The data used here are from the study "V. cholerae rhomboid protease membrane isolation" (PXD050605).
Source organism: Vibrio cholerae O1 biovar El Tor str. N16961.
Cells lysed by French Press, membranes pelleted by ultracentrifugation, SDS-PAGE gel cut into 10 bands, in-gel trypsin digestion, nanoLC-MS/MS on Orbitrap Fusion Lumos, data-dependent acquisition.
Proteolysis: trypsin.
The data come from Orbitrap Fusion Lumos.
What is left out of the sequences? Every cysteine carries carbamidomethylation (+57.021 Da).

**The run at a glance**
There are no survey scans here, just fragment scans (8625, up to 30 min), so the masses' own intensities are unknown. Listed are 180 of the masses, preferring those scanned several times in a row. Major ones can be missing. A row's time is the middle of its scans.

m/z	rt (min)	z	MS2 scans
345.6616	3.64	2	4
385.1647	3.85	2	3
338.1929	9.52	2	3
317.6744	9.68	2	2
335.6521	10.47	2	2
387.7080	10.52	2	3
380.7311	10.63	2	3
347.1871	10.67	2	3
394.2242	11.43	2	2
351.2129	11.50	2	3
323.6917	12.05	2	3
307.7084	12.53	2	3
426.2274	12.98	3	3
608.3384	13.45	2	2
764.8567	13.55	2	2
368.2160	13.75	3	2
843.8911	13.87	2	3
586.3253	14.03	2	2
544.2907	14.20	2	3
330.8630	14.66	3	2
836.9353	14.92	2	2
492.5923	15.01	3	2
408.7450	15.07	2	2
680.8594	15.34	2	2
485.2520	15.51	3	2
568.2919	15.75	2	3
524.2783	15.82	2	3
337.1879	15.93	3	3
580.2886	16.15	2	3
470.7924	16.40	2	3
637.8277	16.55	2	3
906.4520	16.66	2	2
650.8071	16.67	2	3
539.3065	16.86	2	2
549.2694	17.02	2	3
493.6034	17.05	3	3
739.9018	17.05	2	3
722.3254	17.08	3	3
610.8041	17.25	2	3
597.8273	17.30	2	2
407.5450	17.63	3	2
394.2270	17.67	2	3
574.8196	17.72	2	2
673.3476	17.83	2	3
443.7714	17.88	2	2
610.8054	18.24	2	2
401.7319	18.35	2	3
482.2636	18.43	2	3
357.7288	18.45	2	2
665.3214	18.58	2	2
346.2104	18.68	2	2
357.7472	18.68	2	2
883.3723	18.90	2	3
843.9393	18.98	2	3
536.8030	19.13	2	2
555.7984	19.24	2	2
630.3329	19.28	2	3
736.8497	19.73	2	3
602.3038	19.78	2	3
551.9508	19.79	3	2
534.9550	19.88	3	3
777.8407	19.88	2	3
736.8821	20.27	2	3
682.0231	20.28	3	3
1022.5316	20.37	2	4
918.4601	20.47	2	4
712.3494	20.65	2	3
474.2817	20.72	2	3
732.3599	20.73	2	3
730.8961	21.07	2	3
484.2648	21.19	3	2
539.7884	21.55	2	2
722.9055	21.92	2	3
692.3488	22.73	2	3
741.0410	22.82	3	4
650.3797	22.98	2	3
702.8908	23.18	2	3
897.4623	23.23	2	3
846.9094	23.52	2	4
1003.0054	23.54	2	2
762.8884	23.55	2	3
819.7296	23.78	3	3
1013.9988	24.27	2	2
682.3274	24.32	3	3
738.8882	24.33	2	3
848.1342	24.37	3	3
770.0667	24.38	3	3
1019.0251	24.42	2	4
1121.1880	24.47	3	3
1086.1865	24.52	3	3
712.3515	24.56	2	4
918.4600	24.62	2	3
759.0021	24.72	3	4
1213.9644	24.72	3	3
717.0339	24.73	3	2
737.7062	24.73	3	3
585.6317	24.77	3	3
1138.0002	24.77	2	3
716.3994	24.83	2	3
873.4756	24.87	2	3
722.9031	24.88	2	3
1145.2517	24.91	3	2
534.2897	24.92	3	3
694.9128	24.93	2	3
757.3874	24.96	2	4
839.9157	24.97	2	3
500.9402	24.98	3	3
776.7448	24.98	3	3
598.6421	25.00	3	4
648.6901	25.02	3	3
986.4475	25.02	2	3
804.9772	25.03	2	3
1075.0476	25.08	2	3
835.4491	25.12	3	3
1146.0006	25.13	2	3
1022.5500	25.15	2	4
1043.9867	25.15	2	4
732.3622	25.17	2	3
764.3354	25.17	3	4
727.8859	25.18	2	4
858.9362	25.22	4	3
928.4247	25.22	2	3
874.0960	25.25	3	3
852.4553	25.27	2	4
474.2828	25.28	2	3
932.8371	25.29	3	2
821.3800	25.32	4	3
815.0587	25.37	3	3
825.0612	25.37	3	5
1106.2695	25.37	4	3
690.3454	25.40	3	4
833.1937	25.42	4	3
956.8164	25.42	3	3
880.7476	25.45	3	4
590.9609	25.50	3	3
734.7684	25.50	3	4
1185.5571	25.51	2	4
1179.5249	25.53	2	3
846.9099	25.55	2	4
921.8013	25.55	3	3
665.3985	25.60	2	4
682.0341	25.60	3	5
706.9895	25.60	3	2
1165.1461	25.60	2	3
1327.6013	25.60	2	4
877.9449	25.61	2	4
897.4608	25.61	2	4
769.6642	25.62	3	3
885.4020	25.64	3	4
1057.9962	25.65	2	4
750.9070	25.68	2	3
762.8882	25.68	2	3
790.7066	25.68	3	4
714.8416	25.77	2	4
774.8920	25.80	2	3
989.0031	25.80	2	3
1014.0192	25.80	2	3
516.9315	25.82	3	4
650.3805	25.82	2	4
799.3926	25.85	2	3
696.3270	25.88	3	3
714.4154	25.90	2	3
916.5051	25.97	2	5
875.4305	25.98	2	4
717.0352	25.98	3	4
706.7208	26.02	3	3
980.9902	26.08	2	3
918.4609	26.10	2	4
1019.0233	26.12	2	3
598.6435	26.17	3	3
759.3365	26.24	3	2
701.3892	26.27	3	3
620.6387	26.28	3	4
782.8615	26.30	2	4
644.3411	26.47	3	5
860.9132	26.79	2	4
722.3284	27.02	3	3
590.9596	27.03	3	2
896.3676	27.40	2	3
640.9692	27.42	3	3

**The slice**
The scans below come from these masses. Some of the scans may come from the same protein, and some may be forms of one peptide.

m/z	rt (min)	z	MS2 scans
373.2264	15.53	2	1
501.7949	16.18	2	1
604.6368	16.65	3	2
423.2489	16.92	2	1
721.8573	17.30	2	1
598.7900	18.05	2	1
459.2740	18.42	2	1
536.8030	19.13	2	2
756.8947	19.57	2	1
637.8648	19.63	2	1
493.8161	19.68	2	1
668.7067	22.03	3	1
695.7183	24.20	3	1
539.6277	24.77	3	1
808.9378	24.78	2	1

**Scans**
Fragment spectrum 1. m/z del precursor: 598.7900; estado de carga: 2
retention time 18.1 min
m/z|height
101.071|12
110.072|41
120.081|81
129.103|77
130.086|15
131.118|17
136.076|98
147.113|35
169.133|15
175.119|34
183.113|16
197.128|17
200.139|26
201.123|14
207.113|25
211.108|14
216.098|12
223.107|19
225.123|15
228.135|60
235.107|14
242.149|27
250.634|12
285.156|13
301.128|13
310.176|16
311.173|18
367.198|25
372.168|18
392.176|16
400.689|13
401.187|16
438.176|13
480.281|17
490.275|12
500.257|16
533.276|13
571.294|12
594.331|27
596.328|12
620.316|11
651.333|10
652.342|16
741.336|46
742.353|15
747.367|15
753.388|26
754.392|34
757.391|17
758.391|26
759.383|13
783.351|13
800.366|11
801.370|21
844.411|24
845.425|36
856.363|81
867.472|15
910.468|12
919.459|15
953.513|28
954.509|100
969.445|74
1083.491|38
Fragment matches: 175.119: y1, 741.336: y6, 856.363: y7, 969.445: y8, 1083.491: y9, 228.135: b2, 211.108: b2-NH3, 200.139: a2, 136.076: imm. Y
Suggested sequence: INIDSNAMYR
Estimated confidence: 99%
Next best: none
Source protein: Succinate--CoA ligase [ADP-forming] subunit beta (sucC, Q9KQB5)
Further peaks fit a co-eluting peptide: KAYHAGGDFSYNLGYK [z=3] - 147.113: y1, 310.176: y2, 367.198: y3, 480.281: y4, 757.391: y6, 800.366: b8

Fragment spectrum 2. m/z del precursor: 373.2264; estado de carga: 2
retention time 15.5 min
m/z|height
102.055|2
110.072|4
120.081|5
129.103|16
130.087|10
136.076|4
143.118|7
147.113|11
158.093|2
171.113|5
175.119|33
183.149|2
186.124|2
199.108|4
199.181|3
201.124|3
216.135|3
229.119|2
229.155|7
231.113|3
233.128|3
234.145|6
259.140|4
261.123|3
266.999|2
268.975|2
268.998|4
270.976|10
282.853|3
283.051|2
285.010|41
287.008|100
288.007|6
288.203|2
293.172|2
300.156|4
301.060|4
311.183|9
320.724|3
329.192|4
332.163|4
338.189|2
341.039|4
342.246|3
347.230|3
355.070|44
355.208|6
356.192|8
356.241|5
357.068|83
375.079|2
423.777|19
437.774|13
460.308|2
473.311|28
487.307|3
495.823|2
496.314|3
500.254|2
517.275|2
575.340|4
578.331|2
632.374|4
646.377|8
Fragment matches: 147.113: y1, 234.145: y2, 347.230: y3, 460.308: y4, 575.340: y5, 646.377: y6, 171.113: b2, 129.103: y1-H2O, 130.087: y1-NH3, 216.135: y2-H2O, 143.118: a2
Suggested sequence: VADLLSK
Estimated confidence: 90%
Next best: none
Source protein: Chromosomal replication initiator protein DnaA (dnaA, Q9KVX6)

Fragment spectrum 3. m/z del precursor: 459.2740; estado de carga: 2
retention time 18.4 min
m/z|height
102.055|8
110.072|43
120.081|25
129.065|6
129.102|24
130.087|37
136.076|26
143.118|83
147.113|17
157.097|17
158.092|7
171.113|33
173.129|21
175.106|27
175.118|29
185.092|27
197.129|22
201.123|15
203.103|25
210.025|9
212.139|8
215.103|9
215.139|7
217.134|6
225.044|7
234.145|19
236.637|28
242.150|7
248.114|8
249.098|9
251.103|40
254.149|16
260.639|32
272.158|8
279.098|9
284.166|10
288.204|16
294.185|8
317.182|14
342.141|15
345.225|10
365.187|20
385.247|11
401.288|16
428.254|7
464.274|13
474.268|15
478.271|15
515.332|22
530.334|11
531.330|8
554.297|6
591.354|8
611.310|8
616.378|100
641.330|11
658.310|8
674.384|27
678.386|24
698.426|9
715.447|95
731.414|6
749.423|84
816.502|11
Fragment matches: 175.118: y1, 288.204: y2, 401.288: y3, 515.332: y4, 616.378: y5, 715.447: y6, 816.502: y7, 203.103: b2, 158.092: y1-NH3, 698.426: y6-NH3, 185.092: b2-H2O, 175.106: a2, 428.254: internal-VTNL
Suggested sequence: TTVTNLLR
Estimated confidence: 99%
Next best: none
Source protein: Probable chromosome-partitioning protein ParB (parB, Q9KNG7)
Further peaks fit a co-eluting peptide: AVASILMSK [z=2] - 147.113: y1, 171.113: b2, 234.145: y2, 242.150: b3, 365.187: y3, 478.271: y4, 591.354: y5, 678.386: y6, 749.423: y7

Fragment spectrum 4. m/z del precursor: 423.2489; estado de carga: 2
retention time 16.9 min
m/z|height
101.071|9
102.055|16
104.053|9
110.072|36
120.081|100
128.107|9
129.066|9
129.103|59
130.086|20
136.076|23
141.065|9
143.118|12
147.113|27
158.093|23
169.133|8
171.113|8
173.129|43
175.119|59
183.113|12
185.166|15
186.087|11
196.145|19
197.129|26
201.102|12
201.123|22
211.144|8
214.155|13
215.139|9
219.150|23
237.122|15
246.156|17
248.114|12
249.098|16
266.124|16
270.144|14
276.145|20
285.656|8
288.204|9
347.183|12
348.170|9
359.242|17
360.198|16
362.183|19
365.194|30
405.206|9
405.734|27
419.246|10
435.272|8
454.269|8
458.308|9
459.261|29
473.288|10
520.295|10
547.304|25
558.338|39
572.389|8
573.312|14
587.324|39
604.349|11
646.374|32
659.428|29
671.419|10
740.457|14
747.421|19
Fragment matches: 147.113: y1, 604.349: y6, 129.103: y1-H2O, 130.086: y1-NH3, 201.123: y2-NH3, 587.324: y6-NH3, 101.071: a1, 214.155: a2, 104.053: imm. M
Suggested sequence: QLAMALAK
Estimated confidence: 90%
Next best: none
Source protein: Chromosomal replication initiator protein DnaA (dnaA, Q9KVX6)

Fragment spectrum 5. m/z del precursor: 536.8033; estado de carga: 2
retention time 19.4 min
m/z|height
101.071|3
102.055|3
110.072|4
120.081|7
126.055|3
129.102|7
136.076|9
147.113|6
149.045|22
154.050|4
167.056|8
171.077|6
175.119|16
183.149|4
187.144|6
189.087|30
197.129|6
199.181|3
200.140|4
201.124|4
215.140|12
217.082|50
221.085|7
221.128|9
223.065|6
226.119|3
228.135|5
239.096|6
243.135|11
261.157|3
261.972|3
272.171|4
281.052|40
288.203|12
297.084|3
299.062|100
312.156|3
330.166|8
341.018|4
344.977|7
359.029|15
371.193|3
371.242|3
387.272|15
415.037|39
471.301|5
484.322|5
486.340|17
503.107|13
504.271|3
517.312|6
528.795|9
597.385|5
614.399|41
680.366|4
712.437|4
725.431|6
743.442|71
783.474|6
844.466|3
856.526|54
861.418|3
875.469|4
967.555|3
Fragment matches: 175.119: y1, 288.203: y2, 387.272: y3, 486.340: y4, 614.399: y5, 743.442: y6, 856.526: y7, 217.082: b2, 330.166: b3, 725.431: y6-H2O, 967.555: y8-H2O, 312.156: b3-H2O, 189.087: a2, 200.140: internal-QV-CO, 215.140: internal-EI-CO, 228.135: internal-QV, 243.135: internal-EI, 371.193: internal-IEQ, 101.071: imm. Q, 102.055: imm. E
Suggested sequence: SEIEQVVLR
Estimated confidence: 99%
Next best: none
Source protein: DUF4145 domain-containing protein (VC_0142, Q9KVK1)
Further peaks fit a co-eluting peptide: QYADIIVPR [z=2] - 272.171: y2, 371.242: y3, 484.322: y4, 712.437: y6, 783.474: y7

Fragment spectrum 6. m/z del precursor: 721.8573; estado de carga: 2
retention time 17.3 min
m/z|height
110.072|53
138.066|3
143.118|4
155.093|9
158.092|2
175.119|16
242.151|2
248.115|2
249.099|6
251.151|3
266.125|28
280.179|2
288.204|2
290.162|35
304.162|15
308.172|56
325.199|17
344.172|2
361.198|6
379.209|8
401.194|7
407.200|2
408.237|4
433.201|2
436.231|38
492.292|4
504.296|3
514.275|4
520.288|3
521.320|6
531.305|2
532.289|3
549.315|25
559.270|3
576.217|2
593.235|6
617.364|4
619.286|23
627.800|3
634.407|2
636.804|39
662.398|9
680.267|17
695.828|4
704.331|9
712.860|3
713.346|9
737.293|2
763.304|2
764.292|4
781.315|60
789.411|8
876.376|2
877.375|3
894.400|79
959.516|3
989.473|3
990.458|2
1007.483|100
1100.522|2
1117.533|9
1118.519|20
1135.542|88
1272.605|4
Fragment matches: 175.119: y1, 304.162: y2, 433.201: y3, 593.235: y4, 680.267: y5, 781.315: y6, 894.400: y7, 1007.483: y8, 1135.542: y9, 1272.605: y10, 636.804: y10++, 308.172: b3, 436.231: b4, 549.315: b5, 662.398: b6, 158.092: y1-NH3, 763.304: y6-H2O, 764.292: y6-NH3, 877.375: y7-NH3, 989.473: y8-H2O, 990.458: y8-NH3, 1117.533: y9-H2O, 1118.519: y9-NH3, 559.270: y9-H2O++, 627.800: y10-H2O++, 290.162: b3-H2O, 531.305: b5-H2O, 532.289: b5-NH3, 143.118: a2, 280.179: a3, 408.237: a4, 521.320: a5, 634.407: a6, 713.346: p-NH3++, 242.151: internal-QL, 251.151: internal-LH, 266.125: internal-HQ, 379.209: internal-LHQ, 492.292: internal-LHQL, 110.072: imm. H
Suggested sequence: GLHQLITSCEER
Estimated confidence: 99%
Next best: none
Source protein: DUF4145 domain-containing protein (VC_0142, Q9KVK1)

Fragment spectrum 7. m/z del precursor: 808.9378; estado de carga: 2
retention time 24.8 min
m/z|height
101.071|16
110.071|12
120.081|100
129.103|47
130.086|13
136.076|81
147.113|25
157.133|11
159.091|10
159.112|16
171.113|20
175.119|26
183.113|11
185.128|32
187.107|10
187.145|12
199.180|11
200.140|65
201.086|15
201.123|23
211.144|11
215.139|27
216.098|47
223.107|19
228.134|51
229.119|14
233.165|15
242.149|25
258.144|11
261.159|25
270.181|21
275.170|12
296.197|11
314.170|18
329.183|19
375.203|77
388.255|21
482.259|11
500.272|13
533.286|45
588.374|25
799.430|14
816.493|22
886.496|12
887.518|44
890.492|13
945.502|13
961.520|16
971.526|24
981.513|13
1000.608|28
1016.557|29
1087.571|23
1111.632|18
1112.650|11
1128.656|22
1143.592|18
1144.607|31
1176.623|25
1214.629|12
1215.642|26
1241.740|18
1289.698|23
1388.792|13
Fragment matches: 175.119: y1, 945.502: y8, 1016.557: y9, 1087.571: y10, 215.139: b2, 1214.629: b12, 187.145: a2, 101.071: imm. Q
Suggested sequence: TLLAMAAALEQTVER
Estimated confidence: 80%
Next best: LLSSAVNSDVQNLQK at M+1, 15%
Source protein: PIN domain-containing protein (VC_2507, Q9KP69), if the peptide is right

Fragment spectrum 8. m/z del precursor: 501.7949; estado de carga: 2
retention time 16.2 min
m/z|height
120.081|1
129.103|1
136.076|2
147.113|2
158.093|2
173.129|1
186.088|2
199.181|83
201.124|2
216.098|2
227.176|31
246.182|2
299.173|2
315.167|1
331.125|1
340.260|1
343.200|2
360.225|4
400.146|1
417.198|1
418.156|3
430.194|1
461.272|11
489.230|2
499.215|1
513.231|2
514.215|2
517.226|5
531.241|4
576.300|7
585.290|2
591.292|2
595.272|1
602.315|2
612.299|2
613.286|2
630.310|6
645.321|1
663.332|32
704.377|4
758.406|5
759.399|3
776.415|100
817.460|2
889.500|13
Fragment matches: 147.113: y1, 246.182: y2, 360.225: y3, 461.272: y4, 576.300: y5, 663.332: y6, 776.415: y7, 889.500: y8, 227.176: b2, 340.260: b3, 129.103: y1-H2O, 343.200: y3-NH3, 645.321: y6-H2O, 758.406: y7-H2O, 199.181: a2, 173.129: internal-LS-CO, 201.124: internal-LS, 216.098: internal-TN, 315.167: internal-TNV, 331.125: internal-DTN, 417.198: internal-LSDT, 418.156: internal-SDTN, 430.194: internal-DTNV
Suggested sequence: IILSDTNVK
Estimated confidence: 99%
Next best: none
Source protein: Succinate--CoA ligase [ADP-forming] subunit beta (sucC, Q9KQB5)

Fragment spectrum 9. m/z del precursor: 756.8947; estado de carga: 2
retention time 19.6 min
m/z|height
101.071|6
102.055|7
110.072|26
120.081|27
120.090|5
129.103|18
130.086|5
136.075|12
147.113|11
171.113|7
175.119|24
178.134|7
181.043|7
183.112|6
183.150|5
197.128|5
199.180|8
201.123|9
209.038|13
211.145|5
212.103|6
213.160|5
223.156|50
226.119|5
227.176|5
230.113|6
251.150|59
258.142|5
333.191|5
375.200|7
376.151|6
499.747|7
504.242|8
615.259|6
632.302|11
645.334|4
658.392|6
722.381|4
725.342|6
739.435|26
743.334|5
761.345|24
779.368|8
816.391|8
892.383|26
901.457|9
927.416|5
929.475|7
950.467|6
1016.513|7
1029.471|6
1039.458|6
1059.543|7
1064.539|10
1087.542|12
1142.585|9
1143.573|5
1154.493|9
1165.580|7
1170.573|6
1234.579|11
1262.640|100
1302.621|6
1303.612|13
Fragment matches: 175.119: y1, 658.392: y6, 1064.539: y10, 1165.580: y11, 1262.640: y12, 251.150: b2, 950.467: b9-H2O, 223.156: a2, 102.055: imm. E, 110.072: imm. H, 136.075: imm. Y
Suggested sequence: HLPTGGYEIIAGER
Estimated confidence: 90%
Next best: none
Source protein: Probable chromosome-partitioning protein ParB (parB, Q9KNG7)
Further peaks fit a co-eluting peptide: LGEVHDGASTM[+15.9949]DFMEQEAER [z=3] - 171.113: b2, 375.200: y3, 504.242: y4, 632.302: y5, 761.345: y6, 779.368: b8, 892.383: y7, 1039.458: y8

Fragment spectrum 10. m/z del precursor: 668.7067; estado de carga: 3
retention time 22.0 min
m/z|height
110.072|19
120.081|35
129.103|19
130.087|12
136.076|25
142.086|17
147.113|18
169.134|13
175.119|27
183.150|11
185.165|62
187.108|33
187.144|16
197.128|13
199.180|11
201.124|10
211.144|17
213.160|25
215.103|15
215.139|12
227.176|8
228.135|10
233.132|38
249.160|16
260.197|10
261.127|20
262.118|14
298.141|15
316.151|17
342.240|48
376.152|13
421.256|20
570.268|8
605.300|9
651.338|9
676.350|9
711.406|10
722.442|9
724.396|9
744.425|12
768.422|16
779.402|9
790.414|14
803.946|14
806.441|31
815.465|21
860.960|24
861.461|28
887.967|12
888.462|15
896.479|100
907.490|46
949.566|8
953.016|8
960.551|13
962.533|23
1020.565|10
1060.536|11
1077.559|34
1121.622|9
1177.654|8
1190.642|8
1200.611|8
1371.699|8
Fragment matches: 175.119: y1, 421.256: y3, 960.551: y8, 711.406: y12++, 768.422: y13++, 803.946: y14++, 860.960: y15++, 896.479: y16++, 953.016: y17++, 213.160: b2, 888.462: b9, 887.967: y16-NH3++, 185.165: a2, 120.081: imm. F, 861.461: y15++ 13C
Suggested sequence: VIANANFTGRPITIDFVR
Estimated confidence: 99%
Next best: none
Source protein: Chromosomal replication initiator protein DnaA (dnaA, Q9KVX6)

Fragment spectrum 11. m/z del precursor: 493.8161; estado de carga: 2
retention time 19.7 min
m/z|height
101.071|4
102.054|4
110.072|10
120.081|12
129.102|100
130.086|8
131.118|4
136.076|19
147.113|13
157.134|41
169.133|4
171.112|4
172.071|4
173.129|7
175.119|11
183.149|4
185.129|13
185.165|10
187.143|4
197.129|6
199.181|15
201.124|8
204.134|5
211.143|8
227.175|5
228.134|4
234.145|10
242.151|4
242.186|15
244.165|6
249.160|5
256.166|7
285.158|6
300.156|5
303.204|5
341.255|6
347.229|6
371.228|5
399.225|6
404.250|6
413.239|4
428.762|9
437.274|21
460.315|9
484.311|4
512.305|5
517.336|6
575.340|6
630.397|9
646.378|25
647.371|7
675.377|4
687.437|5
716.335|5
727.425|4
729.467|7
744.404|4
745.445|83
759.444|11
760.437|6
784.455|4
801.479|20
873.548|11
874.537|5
Compared with scan 2, this peptide measures about 241.18 Da heavier. Recurring here: that scan's y1, y2, y3, y4, y5 and y6.
Fragment matches: 147.113: y1, 234.145: y2, 347.229: y3, 460.315: y4, 575.340: y5, 646.378: y6, 745.445: y7, 873.548: y8, 437.274: y8++, 242.186: b2, 341.255: b3, 129.102: y1-H2O, 130.086: y1-NH3, 428.762: y8-NH3++, 300.156: internal-ADL, 399.225: internal-VADL, 413.239: internal-ADLL
Suggested sequence: IKVADLLSK
Estimated confidence: 99%
Next best: none
Source protein: Chromosomal replication initiator protein DnaA (dnaA, Q9KVX6)
Further peaks fit a co-eluting peptide: AINGLLTVGK [z=2] - 185.129: b2, 204.134: y2, 303.204: y3, 404.250: y4, 517.336: y5, 687.437: y7, 801.479: y8

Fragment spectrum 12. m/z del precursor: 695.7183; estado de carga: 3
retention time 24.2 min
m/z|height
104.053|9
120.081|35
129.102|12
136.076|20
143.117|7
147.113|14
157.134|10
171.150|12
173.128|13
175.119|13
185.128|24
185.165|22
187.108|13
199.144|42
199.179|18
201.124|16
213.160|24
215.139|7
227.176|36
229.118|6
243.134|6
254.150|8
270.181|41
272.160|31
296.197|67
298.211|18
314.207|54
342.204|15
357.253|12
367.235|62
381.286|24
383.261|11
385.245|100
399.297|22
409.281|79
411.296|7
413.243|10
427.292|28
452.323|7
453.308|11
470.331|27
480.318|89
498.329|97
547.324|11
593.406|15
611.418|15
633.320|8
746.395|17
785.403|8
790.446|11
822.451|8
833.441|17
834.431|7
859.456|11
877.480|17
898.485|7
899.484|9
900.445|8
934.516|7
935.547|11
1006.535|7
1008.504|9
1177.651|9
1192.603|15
Fragment matches: 147.113: y1, 633.320: y6, 746.395: y7, 833.441: y8, 213.160: b2, 413.243: b4, 785.403: b8, 898.485: b9, 129.102: y1-H2O, 185.165: a2, 385.245: a4
Suggested sequence: VLAESGLDIIAAVSLTDAAQK
Estimated confidence: 90%
Next best: none
Source protein: Succinate--CoA ligase [ADP-forming] subunit beta (sucC, Q9KQB5)

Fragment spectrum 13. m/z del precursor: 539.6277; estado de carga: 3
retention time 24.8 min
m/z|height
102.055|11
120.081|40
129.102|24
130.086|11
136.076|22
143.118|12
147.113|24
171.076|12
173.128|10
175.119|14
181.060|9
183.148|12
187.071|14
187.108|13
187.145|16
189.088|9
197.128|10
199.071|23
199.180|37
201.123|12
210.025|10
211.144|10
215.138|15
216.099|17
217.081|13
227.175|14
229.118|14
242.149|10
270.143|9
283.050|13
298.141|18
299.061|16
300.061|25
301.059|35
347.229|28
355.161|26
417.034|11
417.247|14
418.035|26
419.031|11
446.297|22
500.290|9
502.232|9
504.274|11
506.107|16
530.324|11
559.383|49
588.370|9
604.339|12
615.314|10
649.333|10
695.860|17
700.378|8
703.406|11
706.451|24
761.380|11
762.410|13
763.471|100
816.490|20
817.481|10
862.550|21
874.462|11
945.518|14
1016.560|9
Fragment matches: 175.119: y1, 504.274: y4, 761.380: y6, 874.462: y7, 215.138: b2, 615.314: y5-NH3, 197.128: b2-H2O, 187.145: a2, 102.055: imm. E
Suggested sequence: TLLAMAAALEQTVER
Estimated confidence: 90%
Next best: none
Source protein: PIN domain-containing protein (VC_2507, Q9KP69)
Further peaks fit a co-eluting peptide: ESVGFLVTVK [z=2] - 147.113: y1, 217.081: b2, 347.229: y3, 446.297: y4, 559.383: y5, 706.451: y6, 763.471: y7

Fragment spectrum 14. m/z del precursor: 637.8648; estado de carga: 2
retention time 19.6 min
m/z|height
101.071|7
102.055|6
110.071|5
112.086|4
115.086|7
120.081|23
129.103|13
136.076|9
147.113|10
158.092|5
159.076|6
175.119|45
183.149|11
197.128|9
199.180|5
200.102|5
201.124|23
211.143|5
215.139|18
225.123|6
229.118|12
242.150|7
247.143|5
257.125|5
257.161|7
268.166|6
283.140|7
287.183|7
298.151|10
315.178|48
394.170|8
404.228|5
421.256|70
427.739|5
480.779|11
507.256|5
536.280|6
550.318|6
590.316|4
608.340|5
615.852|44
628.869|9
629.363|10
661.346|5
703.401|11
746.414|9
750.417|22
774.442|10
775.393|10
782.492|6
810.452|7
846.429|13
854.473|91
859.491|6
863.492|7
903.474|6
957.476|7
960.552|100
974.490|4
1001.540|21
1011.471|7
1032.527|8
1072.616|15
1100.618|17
Relative to scan 10, the neutral mass is about 729.38 Da lighter. Recurring here: scan 10's y1, y3 and y8. Moved by the same mass: that scan's b9 to 159.076 (b2 here).
Fragment matches: 175.119: y1, 421.256: y3, 536.280: y4, 750.417: y6, 863.492: y7, 960.552: y8, 480.779: y8++, 159.076: b2, 315.178: b3, 854.473: b8, 427.739: b8++, 1001.540: b9, 1100.618: b10, 158.092: y1-NH3, 257.161: y2-NH3, 404.228: y3-NH3, 550.318: y9-NH3++, 298.151: b3-NH3, 287.183: a3, 1072.616: a10, 183.149: internal-PI-CO, 197.128: internal-IT-H2O, 201.124: internal-ID-CO, 211.143: internal-PI, 215.139: internal-IT, 229.118: internal-ID, 247.143: internal-FV, 112.086: imm. R-NH3, 120.081: imm. F
Suggested sequence: TGRPITIDFVR
Estimated confidence: 99%
Next best: none
Source protein: Chromosomal replication initiator protein DnaA (dnaA, Q9KVX6)

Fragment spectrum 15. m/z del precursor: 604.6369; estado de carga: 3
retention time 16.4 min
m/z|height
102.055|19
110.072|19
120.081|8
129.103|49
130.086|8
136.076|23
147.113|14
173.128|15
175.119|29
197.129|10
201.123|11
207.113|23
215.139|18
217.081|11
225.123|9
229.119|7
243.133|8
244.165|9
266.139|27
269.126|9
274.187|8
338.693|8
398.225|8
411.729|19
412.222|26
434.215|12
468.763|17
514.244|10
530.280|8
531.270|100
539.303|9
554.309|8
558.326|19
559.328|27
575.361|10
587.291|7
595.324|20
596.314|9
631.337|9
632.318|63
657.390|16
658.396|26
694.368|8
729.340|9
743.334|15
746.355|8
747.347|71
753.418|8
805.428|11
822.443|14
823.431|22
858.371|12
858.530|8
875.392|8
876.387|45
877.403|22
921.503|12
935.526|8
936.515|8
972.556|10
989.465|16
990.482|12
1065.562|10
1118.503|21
Fragment matches: no ion series assigned
Suggested sequence: unidentified
A peptide near this m/z would explain some peaks: KINHTVELEDTPCVR [z=3] - 175.119: y1, 274.187: y2, 434.215: y3, 531.270: y4, 632.318: y5, 747.347: y6, 822.443: b7, 876.387: y7, 935.526: b8

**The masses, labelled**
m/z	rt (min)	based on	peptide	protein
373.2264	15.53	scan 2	VADLLSK	dnaA
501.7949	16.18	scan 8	IILSDTNVK	sucC
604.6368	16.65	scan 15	not assigned	-
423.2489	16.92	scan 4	QLAMALAK	dnaA
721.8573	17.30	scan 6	GLHQLITSCEER	DUF4145 domain-containing protein (Q9KVK1)
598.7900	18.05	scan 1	INIDSNAMYR	sucC
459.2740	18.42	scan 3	TTVTNLLR	parB
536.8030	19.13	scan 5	SEIEQVVLR	DUF4145 domain-containing protein (Q9KVK1)
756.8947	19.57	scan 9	HLPTGGYEIIAGER	parB
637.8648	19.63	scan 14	TGRPITIDFVR	dnaA
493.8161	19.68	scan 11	IKVADLLSK	dnaA
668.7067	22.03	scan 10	VIANANFTGRPITIDFVR	dnaA
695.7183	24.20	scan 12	VLAESGLDIIAAVSLTDAAQK	sucC
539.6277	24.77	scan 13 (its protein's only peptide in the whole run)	TLLAMAAALEQTVER	PIN domain-containing protein (Q9KP69) (rests on one peptide)
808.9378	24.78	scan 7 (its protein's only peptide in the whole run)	TLLAMAAALEQTVER (uncertain)	PIN domain-containing protein (Q9KP69), if the peptide is right (rests on one peptide)

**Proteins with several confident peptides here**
- Scans 1, 8 and 12: 3 peptides of Succinate--CoA ligase [ADP-forming] subunit beta (sucC, Q9KQB5). These scans cover residues 216-225, 304-312 and 360-380 of its 388 residues.
- Scans 2, 4, 10, 11 and 14: 5 peptides of Chromosomal replication initiator protein DnaA (dnaA, Q9KVX6). These scans cover residues 343-360, 389-397 and 408-415 of its 467 residues.
- Scans 3 and 9: 2 peptides of Probable chromosome-partitioning protein ParB (parB, Q9KNG7). These scans cover residues 83-96 and 167-174 of its 293 residues.
- Scans 5 and 6: 2 peptides of DUF4145 domain-containing protein (VC_0142, Q9KVK1). These scans cover residues 2-10 and 28-39 of its 122 residues.